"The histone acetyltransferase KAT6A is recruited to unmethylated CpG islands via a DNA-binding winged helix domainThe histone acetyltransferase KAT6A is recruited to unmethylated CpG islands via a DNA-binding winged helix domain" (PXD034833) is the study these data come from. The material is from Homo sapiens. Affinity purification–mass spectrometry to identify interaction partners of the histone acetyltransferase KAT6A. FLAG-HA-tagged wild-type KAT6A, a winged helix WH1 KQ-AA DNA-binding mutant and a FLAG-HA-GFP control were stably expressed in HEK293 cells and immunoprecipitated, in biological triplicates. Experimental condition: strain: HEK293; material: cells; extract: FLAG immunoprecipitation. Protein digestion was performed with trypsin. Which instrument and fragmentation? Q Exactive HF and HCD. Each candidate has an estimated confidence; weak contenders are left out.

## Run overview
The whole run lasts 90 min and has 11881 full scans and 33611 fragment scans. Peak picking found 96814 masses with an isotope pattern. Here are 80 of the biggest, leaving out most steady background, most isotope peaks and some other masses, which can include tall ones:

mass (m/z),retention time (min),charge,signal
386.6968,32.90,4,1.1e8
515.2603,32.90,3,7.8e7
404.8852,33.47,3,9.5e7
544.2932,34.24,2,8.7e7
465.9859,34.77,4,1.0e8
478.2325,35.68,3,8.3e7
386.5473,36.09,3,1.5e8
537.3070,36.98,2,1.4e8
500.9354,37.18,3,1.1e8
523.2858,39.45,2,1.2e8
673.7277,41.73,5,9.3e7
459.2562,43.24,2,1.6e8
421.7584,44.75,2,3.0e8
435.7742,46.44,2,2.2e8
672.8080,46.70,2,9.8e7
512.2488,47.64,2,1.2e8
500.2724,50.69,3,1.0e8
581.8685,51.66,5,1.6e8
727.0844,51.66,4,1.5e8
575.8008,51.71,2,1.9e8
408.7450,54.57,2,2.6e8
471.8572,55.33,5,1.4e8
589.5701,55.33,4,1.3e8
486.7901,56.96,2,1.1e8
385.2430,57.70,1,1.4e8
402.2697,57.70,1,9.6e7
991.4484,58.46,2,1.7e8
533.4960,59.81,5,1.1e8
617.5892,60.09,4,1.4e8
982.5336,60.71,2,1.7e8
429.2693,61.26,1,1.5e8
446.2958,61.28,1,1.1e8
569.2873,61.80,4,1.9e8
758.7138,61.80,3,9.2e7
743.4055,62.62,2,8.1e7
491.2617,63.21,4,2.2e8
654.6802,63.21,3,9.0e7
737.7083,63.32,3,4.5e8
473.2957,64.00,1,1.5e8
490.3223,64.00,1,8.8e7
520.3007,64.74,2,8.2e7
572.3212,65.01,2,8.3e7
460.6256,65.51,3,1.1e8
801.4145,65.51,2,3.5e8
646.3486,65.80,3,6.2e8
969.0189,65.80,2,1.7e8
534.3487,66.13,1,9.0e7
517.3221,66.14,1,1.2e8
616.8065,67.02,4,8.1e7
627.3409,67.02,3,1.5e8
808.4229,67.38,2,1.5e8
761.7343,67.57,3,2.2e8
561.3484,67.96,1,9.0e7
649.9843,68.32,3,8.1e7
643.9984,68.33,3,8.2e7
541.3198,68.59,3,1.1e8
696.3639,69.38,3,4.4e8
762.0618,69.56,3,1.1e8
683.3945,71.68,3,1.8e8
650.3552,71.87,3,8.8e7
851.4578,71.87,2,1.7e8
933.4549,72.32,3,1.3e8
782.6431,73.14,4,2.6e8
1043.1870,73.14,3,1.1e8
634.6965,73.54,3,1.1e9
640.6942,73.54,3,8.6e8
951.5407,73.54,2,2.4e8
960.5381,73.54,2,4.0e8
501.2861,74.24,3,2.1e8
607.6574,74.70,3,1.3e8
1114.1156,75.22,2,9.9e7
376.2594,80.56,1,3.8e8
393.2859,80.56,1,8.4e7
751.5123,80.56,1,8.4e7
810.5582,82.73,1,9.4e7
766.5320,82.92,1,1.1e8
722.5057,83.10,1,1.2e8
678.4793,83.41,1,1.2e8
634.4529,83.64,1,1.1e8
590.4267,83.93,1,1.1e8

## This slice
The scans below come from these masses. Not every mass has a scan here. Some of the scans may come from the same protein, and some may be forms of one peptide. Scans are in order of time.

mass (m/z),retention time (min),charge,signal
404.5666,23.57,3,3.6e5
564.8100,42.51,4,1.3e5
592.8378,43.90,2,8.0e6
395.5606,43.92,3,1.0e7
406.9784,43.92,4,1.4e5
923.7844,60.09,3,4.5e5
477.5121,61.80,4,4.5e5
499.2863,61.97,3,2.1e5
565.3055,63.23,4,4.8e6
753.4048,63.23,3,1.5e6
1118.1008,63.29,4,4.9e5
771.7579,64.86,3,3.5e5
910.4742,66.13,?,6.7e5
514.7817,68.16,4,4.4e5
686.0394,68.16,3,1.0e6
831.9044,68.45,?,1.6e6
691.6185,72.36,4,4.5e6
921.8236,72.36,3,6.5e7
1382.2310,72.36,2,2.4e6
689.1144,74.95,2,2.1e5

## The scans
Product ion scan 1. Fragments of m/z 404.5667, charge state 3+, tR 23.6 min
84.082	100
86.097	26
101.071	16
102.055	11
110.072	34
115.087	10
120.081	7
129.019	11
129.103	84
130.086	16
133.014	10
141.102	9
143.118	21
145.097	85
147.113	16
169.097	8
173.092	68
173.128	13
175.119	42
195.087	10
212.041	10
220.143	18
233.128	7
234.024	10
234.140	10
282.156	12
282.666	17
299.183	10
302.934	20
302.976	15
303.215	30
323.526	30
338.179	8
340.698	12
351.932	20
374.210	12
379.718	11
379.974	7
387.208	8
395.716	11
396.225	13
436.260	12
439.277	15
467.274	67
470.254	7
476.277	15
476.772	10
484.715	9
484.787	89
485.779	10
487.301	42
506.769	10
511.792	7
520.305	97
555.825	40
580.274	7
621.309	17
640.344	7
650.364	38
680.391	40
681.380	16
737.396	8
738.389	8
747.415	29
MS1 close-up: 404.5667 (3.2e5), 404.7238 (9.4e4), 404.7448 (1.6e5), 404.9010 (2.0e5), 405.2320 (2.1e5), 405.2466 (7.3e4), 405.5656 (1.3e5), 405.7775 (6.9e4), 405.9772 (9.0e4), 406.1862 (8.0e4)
Putative peptide: TAAPSVRPEKR
Probability correct: 99%
Source protein: Ribosome biogenesis protein BOP1 (BOP1, Q14137)
Peak labels: 175.119 is y1 | 303.215 is y2 | 436.260 is y7(2+) | 484.787 is y8(2+) | 323.526 is y8(3+) | 520.305 is y9(2+) | 555.825 is y10(2+) | 173.092 is b2 | 476.277 is y8-17(2+) | 511.792 is y9-17(2+) | 145.097 is a2 | 84.082 is K-17 immonium | 102.055 is E immonium

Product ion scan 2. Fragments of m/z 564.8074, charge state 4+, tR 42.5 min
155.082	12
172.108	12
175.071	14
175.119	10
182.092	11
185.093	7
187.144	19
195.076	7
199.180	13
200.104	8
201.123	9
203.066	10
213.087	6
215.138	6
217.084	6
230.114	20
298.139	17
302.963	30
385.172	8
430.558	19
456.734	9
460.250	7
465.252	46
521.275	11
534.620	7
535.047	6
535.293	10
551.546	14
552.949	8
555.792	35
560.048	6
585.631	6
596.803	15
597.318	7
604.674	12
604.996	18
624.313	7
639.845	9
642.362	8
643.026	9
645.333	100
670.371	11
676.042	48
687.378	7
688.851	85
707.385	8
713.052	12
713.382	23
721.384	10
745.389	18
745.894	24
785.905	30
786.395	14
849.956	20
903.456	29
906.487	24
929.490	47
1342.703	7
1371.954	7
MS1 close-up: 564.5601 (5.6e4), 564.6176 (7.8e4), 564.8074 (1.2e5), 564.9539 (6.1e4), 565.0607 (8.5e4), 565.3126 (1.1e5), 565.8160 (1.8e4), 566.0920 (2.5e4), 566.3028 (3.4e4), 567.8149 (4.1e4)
Putative peptide: no peptide assigned

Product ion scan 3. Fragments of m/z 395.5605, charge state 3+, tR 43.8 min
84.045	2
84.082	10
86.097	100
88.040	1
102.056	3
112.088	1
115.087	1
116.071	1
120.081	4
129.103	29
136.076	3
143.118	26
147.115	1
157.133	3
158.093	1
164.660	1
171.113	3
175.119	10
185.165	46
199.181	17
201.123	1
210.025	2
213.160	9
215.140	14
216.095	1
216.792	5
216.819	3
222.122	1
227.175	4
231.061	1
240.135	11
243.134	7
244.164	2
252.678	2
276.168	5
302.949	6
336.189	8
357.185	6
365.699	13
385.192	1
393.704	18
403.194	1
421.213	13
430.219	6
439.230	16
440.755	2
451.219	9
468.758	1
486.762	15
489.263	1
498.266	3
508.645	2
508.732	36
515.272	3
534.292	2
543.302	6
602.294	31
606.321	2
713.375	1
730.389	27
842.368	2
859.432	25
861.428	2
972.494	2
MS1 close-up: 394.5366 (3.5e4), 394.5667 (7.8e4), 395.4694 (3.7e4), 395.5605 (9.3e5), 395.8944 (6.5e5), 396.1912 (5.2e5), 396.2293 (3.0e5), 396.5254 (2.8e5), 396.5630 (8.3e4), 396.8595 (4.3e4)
Putative peptide: VIIEKYYTR
Probability correct: 99%
Source protein: Small ribosomal subunit protein eS17 (RPS17, P08708)
Peak labels: 175.119 is y1 | 276.168 is y2 | 439.230 is y3 | 602.294 is y4 | 730.389 is y5 | 365.699 is y5(2+) | 859.432 is y6 | 430.219 is y6(2+) | 486.762 is y7(2+) | 543.302 is y8(2+) | 213.160 is b2 | 158.093 is y1-17 | 357.185 is y5-17(2+) | 185.165 is a2 | 199.181 is int. II-28 | 215.140 is int. IE-28 | 227.175 is int. II | 243.134 is int. IE | 534.292 is int. IEKY | 84.045 is E-18 immonium | 84.082 is K-17 immonium | 86.097 is L/I immonium | 102.056 is E immonium | 112.088 is R-17 immonium | 136.076 is Y immonium

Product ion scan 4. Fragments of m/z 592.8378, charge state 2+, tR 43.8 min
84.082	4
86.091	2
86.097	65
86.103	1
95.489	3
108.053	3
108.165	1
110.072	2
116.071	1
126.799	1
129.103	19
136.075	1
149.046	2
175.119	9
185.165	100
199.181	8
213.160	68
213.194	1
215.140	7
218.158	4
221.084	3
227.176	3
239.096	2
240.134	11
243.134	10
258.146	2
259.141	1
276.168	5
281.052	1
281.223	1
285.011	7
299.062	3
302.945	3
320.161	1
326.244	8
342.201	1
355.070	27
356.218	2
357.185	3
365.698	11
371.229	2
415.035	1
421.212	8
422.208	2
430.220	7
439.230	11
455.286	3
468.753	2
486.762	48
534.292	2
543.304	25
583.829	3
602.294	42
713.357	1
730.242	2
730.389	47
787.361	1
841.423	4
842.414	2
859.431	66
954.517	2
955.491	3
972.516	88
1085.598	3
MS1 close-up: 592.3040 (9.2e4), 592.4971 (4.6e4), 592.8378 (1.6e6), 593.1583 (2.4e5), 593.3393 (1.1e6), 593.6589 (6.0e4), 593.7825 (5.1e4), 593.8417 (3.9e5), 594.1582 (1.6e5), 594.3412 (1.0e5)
The same neutral mass as scan 3, at another charge and at about the same time. Recurring here: that scan's y3, y4, y5, y5(2+), y6, y6(2+), y7(2+) and y8(2+).
Putative peptide: VIIEKYYTR
Probability correct: 99%
Source protein: Small ribosomal subunit protein eS17 (RPS17, P08708)
Peak labels: 175.119 is y1 | 276.168 is y2 | 439.230 is y3 | 602.294 is y4 | 730.389 is y5 | 365.698 is y5(2+) | 859.431 is y6 | 430.220 is y6(2+) | 972.516 is y7 | 486.762 is y7(2+) | 1085.598 is y8 | 543.304 is y8(2+) | 213.160 is b2 | 326.244 is b3 | 455.286 is b4 | 259.141 is y2-17 | 422.208 is y3-17 | 713.357 is y5-17 | 357.185 is y5-17(2+) | 841.423 is y6-18 | 955.491 is y7-17 | 185.165 is a2 | 583.829 is p-18(2+) | 199.181 is int. II-28 | 215.140 is int. IE-28 | 227.176 is int. II | 240.134 is int. EK-18 | 243.134 is int. IE | 258.146 is int. EK | 356.218 is int. IIE | 371.229 is int. IEK | 421.212 is int. EKY | 534.292 is int. IEKY | 84.082 is K-17 immonium | 86.097 is L/I immonium | 136.075 is Y immonium

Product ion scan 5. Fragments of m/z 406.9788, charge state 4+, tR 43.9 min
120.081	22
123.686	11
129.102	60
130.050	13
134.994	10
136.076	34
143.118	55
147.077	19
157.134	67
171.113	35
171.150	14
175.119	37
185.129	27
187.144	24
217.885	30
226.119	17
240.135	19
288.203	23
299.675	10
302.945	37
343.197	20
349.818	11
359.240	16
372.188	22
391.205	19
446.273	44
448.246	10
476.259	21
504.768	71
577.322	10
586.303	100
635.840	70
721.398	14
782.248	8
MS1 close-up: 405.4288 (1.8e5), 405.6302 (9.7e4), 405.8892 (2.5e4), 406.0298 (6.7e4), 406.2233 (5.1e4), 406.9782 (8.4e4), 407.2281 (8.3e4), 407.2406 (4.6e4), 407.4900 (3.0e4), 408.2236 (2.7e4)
Putative peptide: ALAVVYGPHEIRGSR
Probability correct: 90%
Source protein: Exosome complex component RRP41 (EXOSC4, Q9NPD3)
Peak labels: 175.119 is y1 | 476.259 is y8(2+) | 504.768 is y9(2+) | 586.303 is y10(2+) | 391.205 is y10(3+) | 635.840 is y11(2+) | 185.129 is b2 | 157.134 is a2 | 143.118 is int. AV-28 | 171.113 is int. AV | 136.076 is Y immonium

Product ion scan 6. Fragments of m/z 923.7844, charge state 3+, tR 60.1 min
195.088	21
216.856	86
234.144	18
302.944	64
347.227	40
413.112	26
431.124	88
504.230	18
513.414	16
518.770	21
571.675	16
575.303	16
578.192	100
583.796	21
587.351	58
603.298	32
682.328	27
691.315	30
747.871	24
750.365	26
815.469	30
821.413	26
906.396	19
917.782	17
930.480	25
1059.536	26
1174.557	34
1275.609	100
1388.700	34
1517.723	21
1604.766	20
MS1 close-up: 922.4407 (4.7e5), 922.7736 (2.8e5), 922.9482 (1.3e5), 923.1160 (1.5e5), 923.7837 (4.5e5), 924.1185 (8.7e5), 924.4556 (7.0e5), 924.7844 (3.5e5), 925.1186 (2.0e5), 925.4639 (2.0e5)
Putative peptide: HGATHVFASKESEITDEDIDGILER
Probability correct: 99%
Source protein: SWI/SNF-related matrix-associated actin-dependent regulator of chromatin subfamily A member 5 (SMARCA5, O60264)
Peak labels: 587.351 is y5 | 815.469 is y7 | 930.480 is y8 | 1059.536 is y9 | 1174.557 is y10 | 1275.609 is y11 | 1388.700 is y12 | 1517.723 is y13 | 1604.766 is y14 | 195.088 is b2 | 504.230 is b5 | 603.298 is b6 | 750.365 is b7 | 821.413 is b8 | 518.770 is b10(2+) | 747.871 is b14(2+) | 682.328 is b13-18(2+) | 575.303 is a6 | 917.782 is p-18(3+)

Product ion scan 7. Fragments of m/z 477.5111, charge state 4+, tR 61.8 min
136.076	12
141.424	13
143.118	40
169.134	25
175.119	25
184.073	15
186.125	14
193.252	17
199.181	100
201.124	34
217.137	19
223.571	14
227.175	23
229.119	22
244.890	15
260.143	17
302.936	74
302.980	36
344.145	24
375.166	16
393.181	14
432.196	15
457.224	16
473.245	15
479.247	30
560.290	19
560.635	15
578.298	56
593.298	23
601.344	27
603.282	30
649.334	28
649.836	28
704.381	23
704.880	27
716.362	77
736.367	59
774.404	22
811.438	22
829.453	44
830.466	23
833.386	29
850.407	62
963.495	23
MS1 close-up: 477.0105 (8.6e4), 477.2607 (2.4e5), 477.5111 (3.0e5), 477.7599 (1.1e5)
Putative peptide: ILMKDIDILNSAGKMDK isolated at M+2
Probability correct: 99%
Source protein: SWI/SNF-related matrix-associated actin-dependent regulator of chromatin subfamily A member 5 (SMARCA5, O60264)
Peak labels: 393.181 is y3 | 578.298 is y5 | 649.334 is y6 | 736.367 is y7 | 850.407 is y8 | 963.495 is y9 | 774.404 is y14(2+) | 560.290 is y15(3+) | 227.175 is b2 | 601.344 is b5 | 829.453 is b7 | 375.166 is y3-18 | 833.386 is y8-17 | 473.245 is y9-18(2+) | 811.438 is b7-18 | 199.181 is a2 | 186.125 is int. GK | 201.124 is int. DI-28 | 229.119 is int. DI | 260.143 is int. MK | 344.145 is int. DID

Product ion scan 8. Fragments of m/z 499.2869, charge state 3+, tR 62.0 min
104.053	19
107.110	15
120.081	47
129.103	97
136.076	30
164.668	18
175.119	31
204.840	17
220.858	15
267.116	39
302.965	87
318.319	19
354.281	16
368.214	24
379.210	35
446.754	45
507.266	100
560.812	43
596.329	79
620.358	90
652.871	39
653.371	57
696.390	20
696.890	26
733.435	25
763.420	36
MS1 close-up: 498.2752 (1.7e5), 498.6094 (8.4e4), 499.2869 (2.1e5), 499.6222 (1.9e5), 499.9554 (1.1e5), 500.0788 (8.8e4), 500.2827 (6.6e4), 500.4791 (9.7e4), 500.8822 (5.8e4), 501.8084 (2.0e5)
Putative peptide: MYIKQVIIQGFR
Probability correct: 90%
Source protein: Structural maintenance of chromosomes protein 3 (SMC3, Q9UQE7)
Peak labels: 175.119 is y1 | 379.210 is y3 | 507.266 is y4 | 620.358 is y5 | 733.435 is y6 | 763.420 is b6 | 267.116 is a2 | 104.053 is M immonium | 120.081 is F immonium | 136.076 is Y immonium

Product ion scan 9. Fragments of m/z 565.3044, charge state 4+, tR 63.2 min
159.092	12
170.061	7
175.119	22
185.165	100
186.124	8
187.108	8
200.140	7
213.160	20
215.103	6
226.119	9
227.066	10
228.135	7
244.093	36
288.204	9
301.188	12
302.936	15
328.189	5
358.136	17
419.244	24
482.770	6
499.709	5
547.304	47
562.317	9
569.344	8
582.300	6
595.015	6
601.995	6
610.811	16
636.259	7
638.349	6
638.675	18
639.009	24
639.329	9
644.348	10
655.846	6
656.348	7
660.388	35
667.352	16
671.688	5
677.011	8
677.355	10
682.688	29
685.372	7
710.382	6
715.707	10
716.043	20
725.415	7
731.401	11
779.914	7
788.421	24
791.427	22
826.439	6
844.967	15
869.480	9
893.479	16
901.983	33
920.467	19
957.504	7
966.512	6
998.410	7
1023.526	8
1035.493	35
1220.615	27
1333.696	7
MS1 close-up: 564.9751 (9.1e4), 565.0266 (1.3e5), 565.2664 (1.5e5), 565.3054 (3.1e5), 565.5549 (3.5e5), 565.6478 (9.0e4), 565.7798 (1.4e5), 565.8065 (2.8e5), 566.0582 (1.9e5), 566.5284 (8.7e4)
Putative peptide: LVDQNLNKIGKDEMLQMIR
Probability correct: 99%
Source protein: SWI/SNF-related matrix-associated actin-dependent regulator of chromatin subfamily A member 5 (SMARCA5, O60264)
Peak labels: 175.119 is y1 | 288.204 is y2 | 419.244 is y3 | 547.304 is y4 | 660.388 is y5 | 791.427 is y6 | 920.467 is y7 | 1035.493 is y8 | 582.300 is y9(2+) | 1220.615 is y10 | 610.811 is y10(2+) | 1333.696 is y11 | 667.352 is y11(2+) | 731.401 is y12(2+) | 788.421 is y13(2+) | 844.967 is y14(2+) | 901.983 is y15(2+) | 644.348 is y16(3+) | 1023.526 is y17(2+) | 682.688 is y17(3+) | 715.707 is y18(3+) | 213.160 is b2 | 328.189 is b3 | 779.914 is y13-17(2+) | 893.479 is y15-17(2+) | 957.504 is y16-17(2+) | 185.165 is a2 | 186.124 is int. GK | 187.108 is int. VD-28 | 200.140 is int. NL-28 | 215.103 is int. VD | 228.135 is int. NL | 244.093 is int. DQ | 358.136 is int. DQN | 716.043 is y18(3+) iso1

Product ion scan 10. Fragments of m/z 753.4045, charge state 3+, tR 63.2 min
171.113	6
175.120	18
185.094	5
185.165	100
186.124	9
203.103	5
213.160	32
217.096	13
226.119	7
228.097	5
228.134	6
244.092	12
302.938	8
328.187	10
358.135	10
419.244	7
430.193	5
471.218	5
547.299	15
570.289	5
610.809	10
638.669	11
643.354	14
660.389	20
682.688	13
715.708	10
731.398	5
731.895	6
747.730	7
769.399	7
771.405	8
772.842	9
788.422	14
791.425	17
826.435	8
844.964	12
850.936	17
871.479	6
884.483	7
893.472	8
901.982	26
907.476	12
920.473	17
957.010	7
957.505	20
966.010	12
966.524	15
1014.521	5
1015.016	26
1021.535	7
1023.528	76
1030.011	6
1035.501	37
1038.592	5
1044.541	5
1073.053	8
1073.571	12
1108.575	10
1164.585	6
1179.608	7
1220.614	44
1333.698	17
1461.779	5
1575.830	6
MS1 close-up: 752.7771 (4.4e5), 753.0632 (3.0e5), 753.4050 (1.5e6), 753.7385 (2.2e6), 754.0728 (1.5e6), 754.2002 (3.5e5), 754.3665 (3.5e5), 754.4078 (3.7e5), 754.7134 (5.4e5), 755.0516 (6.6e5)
Same neutral mass as scan 9, in a different charge state and at about the same time. Shared peaks include that scan's y11, y12(2+), y13(2+), y14(2+), y15(2+), y17(2+), y17(3+) and y18(3+).
Putative peptide: LVDQNLNKIGKDEMLQMIR
Probability correct: 99%
Source protein: SWI/SNF-related matrix-associated actin-dependent regulator of chromatin subfamily A member 5 (SMARCA5, O60264)
Peak labels: 175.120 is y1 | 419.244 is y3 | 547.299 is y4 | 660.389 is y5 | 791.425 is y6 | 920.473 is y7 | 1035.501 is y8 | 1220.614 is y10 | 610.809 is y10(2+) | 1333.698 is y11 | 1461.779 is y12 | 731.398 is y12(2+) | 1575.830 is y13 | 788.422 is y13(2+) | 844.964 is y14(2+) | 901.982 is y15(2+) | 966.010 is y16(2+) | 1023.528 is y17(2+) | 682.688 is y17(3+) | 1073.053 is y18(2+) | 715.708 is y18(3+) | 213.160 is b2 | 328.187 is b3 | 570.289 is b5 | 1038.592 is b9 | 643.354 is y5-17 | 893.472 is y15-17(2+) | 957.010 is y16-18(2+) | 957.505 is y16-17(2+) | 1014.521 is y17-18(2+) | 1015.016 is y17-17(2+) | 185.165 is a2 | 747.730 is p-17(3+) | 171.113 is int. IG | 186.124 is int. GK | 228.134 is int. NL | 244.092 is int. DQ | 358.135 is int. DQN | 430.193 is int. GKDE | 471.218 is int. DQNL | 731.895 is y12(2+) iso1

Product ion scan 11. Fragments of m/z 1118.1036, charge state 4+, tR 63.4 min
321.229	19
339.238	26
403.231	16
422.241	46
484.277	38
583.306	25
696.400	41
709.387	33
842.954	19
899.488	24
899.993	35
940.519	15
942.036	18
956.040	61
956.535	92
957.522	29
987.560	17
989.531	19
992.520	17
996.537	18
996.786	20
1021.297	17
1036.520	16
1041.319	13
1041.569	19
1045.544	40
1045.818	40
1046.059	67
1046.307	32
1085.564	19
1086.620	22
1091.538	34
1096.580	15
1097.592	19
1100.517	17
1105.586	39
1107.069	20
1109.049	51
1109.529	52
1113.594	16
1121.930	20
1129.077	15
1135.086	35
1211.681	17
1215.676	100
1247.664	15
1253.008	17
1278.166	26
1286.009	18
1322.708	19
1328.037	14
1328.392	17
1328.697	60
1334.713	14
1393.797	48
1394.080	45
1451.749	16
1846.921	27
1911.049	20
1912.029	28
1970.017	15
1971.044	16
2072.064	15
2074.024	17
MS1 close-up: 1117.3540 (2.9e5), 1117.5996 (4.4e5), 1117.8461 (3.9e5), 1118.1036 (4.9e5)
Putative peptide: unidentified

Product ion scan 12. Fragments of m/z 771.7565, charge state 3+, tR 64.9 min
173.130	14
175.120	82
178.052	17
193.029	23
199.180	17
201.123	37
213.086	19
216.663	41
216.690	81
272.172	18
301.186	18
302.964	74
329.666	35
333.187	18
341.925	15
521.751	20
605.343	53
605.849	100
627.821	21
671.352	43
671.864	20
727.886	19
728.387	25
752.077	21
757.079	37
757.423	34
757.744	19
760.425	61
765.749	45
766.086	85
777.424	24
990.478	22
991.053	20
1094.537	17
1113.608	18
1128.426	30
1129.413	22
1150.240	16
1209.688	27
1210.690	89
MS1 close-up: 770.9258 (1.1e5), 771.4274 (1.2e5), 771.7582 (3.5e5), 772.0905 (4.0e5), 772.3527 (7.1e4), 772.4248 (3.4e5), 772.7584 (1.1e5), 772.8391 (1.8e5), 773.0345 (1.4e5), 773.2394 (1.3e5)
Putative peptide: TRRDEPTGEVLSLVGKLEGTR
Probability correct: 90%
Source protein: U5 small nuclear ribonucleoprotein 200 kDa helicase (SNRNP200, O75643)
Peak labels: 175.120 is y1 | 333.187 is y3 | 760.425 is y7 | 329.666 is b5(2+) | 521.751 is b9(2+) | 627.821 is b11(2+) | 671.352 is b12(2+) | 727.886 is b13(2+) | 777.424 is b14(2+) | 991.053 is b18(2+) | 765.749 is p-18(3+) | 766.086 is p-17(3+) | 728.387 is b13(2+) iso1

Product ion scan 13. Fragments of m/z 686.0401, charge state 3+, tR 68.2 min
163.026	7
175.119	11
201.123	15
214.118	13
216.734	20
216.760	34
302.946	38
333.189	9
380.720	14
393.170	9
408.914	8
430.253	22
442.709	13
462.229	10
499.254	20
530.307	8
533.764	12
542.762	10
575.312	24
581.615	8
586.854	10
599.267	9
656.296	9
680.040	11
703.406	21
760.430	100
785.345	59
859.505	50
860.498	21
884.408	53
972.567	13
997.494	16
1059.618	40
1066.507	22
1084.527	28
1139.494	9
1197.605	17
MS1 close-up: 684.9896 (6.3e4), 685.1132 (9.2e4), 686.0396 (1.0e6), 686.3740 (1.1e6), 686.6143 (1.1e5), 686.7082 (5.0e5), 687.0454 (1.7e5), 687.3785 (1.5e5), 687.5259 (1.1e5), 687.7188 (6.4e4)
Relative to scan 12, the neutral mass is about 257.15 Da lighter. Shared peaks include scan 12's y1, y3 and y7. Shifted by that mass, divided by the ion's charge: that scan's b9(2+) to 393.170 (b7(2+) here), b11(2+) to 499.254 (b9(2+) here).
Putative peptide: RDEPTGEVLSLVGKLEGTR
Probability correct: 99%
Source protein: U5 small nuclear ribonucleoprotein 200 kDa helicase (SNRNP200, O75643)
Peak labels: 175.119 is y1 | 333.189 is y3 | 462.229 is y4 | 575.312 is y5 | 703.406 is y6 | 760.430 is y7 | 380.720 is y7(2+) | 859.505 is y8 | 430.253 is y8(2+) | 972.567 is y9 | 1059.618 is y10 | 530.307 is y10(2+) | 586.854 is y11(2+) | 599.267 is b5 | 656.296 is b6 | 785.345 is b7 | 393.170 is b7(2+) | 884.408 is b8 | 442.709 is b8(2+) | 997.494 is b9 | 499.254 is b9(2+) | 1084.527 is b10 | 542.762 is b10(2+) | 1197.605 is b11 | 1066.507 is b10-18 | 533.764 is b10-18(2+) | 680.040 is p-18(3+) | 201.123 is int. LS

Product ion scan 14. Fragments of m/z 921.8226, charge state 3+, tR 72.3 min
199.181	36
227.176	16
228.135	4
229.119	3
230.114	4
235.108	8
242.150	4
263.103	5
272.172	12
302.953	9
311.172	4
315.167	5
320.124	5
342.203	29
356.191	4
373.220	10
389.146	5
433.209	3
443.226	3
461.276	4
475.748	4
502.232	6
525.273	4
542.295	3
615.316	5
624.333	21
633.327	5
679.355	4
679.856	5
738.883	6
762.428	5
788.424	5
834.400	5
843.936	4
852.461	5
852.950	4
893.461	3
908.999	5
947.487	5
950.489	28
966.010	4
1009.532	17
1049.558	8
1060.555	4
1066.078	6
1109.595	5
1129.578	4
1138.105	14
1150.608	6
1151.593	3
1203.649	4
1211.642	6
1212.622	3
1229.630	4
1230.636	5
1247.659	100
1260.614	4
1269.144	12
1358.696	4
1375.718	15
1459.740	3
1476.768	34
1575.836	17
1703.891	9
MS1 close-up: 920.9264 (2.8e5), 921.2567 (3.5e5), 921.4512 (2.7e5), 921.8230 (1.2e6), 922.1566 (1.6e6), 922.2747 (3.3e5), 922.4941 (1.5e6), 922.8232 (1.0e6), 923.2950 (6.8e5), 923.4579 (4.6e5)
Putative peptide: LLDFGSLSNLQVTQPTVGMNFKTPR
Probability correct: 99%
Source protein: Small ribosomal subunit protein eS17 (RPS17, P08708)
Peak labels: 272.172 is y2 | 373.220 is y3 | 762.428 is y6 | 893.461 is y7 | 950.489 is y8 | 475.748 is y8(2+) | 1049.558 is y9 | 1150.608 is y10 | 1247.659 is y11 | 624.333 is y11(2+) | 1375.718 is y12 | 1476.768 is y13 | 738.883 is y13(2+) | 1575.836 is y14 | 788.424 is y14(2+) | 1703.891 is y15 | 852.461 is y15(2+) | 908.999 is y16(2+) | 966.010 is y17(2+) | 1009.532 is y18(2+) | 1066.078 is y19(2+) | 1109.595 is y20(2+) | 1138.105 is y21(2+) | 1211.642 is y22(2+) | 1269.144 is y23(2+) | 227.176 is b2 | 342.203 is b3 | 633.327 is b6 | 947.487 is b9 | 356.191 is y3-17 | 1230.636 is y11-17 | 1358.696 is y12-17 | 679.355 is y12-18(2+) | 679.856 is y12-17(2+) | 1459.740 is y13-17 | 843.936 is y15-17(2+) | 1129.578 is y21-17(2+) | 615.316 is b6-18 | 199.181 is a2 | 228.135 is int. NL | 229.119 is int. LD | 230.114 is int. TQ | 235.108 is int. DF-28 | 242.150 is int. LQ | 263.103 is int. DF | 315.167 is int. LSN | 320.124 is int. DFG | 433.209 is int. LDFG | 443.226 is int. SNLQ

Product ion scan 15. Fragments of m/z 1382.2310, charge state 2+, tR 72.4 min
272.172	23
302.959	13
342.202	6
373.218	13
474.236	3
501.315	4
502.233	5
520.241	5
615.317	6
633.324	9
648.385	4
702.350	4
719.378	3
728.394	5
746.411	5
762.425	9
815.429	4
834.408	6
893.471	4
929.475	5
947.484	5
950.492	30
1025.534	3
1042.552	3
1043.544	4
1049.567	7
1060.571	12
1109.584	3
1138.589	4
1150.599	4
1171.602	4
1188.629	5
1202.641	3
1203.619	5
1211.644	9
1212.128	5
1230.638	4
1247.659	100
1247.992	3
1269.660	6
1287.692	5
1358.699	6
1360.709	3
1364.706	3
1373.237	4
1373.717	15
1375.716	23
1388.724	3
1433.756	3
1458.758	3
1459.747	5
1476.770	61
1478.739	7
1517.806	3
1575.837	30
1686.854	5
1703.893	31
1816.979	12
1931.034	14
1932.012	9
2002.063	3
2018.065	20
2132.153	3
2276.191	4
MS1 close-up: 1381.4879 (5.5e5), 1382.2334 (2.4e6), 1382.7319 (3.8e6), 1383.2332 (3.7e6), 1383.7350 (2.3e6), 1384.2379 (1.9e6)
The same neutral mass as scan 14, at another charge and at about the same time. The peaks in common include scan 14's y10, y11, y12, y13, y14, y15, y20(2+) and y22(2+).
Putative peptide: LLDFGSLSNLQVTQPTVGMNFKTPR
Probability correct: 99%
Source protein: Small ribosomal subunit protein eS17 (RPS17, P08708)
Peak labels: 272.172 is y2 | 373.218 is y3 | 501.315 is y4 | 648.385 is y5 | 762.425 is y6 | 893.471 is y7 | 950.492 is y8 | 1049.567 is y9 | 1150.599 is y10 | 1247.659 is y11 | 1375.716 is y12 | 1476.770 is y13 | 1575.837 is y14 | 1703.893 is y15 | 1816.979 is y16 | 1931.034 is y17 | 2018.065 is y18 | 1109.584 is y20(2+) | 1211.644 is y22(2+) | 342.202 is b3 | 633.324 is b6 | 746.411 is b7 | 947.484 is b9 | 1060.571 is b10 | 1188.629 is b11 | 1287.692 is b12 | 2002.063 is b19 | 1230.638 is y11-17 | 1358.699 is y12-17 | 1458.758 is y13-18 | 1459.747 is y13-17 | 1686.854 is y15-17 | 1202.641 is y22-18(2+) | 615.317 is b6-18 | 728.394 is b7-18 | 815.429 is b8-18 | 929.475 is b9-18 | 1042.552 is b10-18 | 1043.544 is b10-17 | 1171.602 is b11-17 | 1373.237 is p-18(2+) | 1373.717 is p-17(2+)

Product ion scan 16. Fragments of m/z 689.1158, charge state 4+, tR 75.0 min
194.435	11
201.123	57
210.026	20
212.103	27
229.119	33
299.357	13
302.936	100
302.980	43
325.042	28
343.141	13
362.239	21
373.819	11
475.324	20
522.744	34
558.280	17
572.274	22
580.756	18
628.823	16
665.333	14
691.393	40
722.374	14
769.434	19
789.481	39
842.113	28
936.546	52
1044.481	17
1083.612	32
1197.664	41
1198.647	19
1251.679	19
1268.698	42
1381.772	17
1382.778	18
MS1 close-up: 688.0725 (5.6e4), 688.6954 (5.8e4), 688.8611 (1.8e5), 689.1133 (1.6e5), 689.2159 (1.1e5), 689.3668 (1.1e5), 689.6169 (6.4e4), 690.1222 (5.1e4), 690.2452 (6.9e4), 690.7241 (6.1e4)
Putative peptide: IDPNMKAGATSEGVLANFFNSLLSKK isolated at M+1
Probability correct: 90%
Source protein: Cytoplasmic dynein 1 light intermediate chain 1 (DYNC1LI1, Q9Y6G9)
Peak labels: 362.239 is y3 | 475.324 is y4 | 789.481 is y7 | 936.546 is y8 | 1083.612 is y9 | 1197.664 is y10 | 1268.698 is y11 | 1381.772 is y12 | 691.393 is y12(2+) | 769.434 is y14(2+) | 842.113 is y24(3+) | 229.119 is b2 | 1251.679 is y11-17 | 201.123 is a2 | 212.103 is int. PN | 343.141 is int. PNM | 1382.778 is y12 iso1

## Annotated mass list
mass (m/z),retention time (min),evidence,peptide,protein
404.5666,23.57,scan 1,TAAPSVRPEKR,BOP1
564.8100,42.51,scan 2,no label,-
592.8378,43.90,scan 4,VIIEKYYTR,RPS17
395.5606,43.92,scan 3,VIIEKYYTR,RPS17
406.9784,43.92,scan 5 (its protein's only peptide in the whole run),ALAVVYGPHEIRGSR,EXOSC4 (rests on one peptide)
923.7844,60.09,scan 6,HGATHVFASKESEITDEDIDGILER,SMARCA5
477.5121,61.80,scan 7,ILMKDIDILNSAGKMDK isolated at M+2,SMARCA5
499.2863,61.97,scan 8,MYIKQVIIQGFR,SMC3
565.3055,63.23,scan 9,LVDQNLNKIGKDEMLQMIR,SMARCA5
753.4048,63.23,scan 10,LVDQNLNKIGKDEMLQMIR,SMARCA5
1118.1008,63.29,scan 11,no label,-
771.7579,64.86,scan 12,TRRDEPTGEVLSLVGKLEGTR,SNRNP200
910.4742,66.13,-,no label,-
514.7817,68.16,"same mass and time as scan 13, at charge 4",RDEPTGEVLSLVGKLEGTR,SNRNP200
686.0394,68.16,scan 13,RDEPTGEVLSLVGKLEGTR,SNRNP200
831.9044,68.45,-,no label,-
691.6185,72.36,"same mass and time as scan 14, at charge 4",LLDFGSLSNLQVTQPTVGMNFKTPR,RPS17
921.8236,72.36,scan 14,LLDFGSLSNLQVTQPTVGMNFKTPR,RPS17
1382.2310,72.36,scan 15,LLDFGSLSNLQVTQPTVGMNFKTPR,RPS17
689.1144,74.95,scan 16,IDPNMKAGATSEGVLANFFNSLLSKK isolated at M+1,DYNC1LI1

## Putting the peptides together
- Scans 3, 4, 14 and 15: 2 peptides of Small ribosomal subunit protein eS17 (RPS17, P08708). These scans cover residues 15-23 and 108-132 of its 135 residues.
- Scans 6, 7, 9 and 10: 3 peptides of SWI/SNF-related matrix-associated actin-dependent regulator of chromatin subfamily A member 5 (SMARCA5, O60264). These scans cover residues 427-443 and 637-680 of its 1052 residues.
- Scans 12 and 13: 2 peptides of U5 small nuclear ribonucleoprotein 200 kDa helicase (SNRNP200, O75643). These scans cover residues 31-51 of its 2136 residues.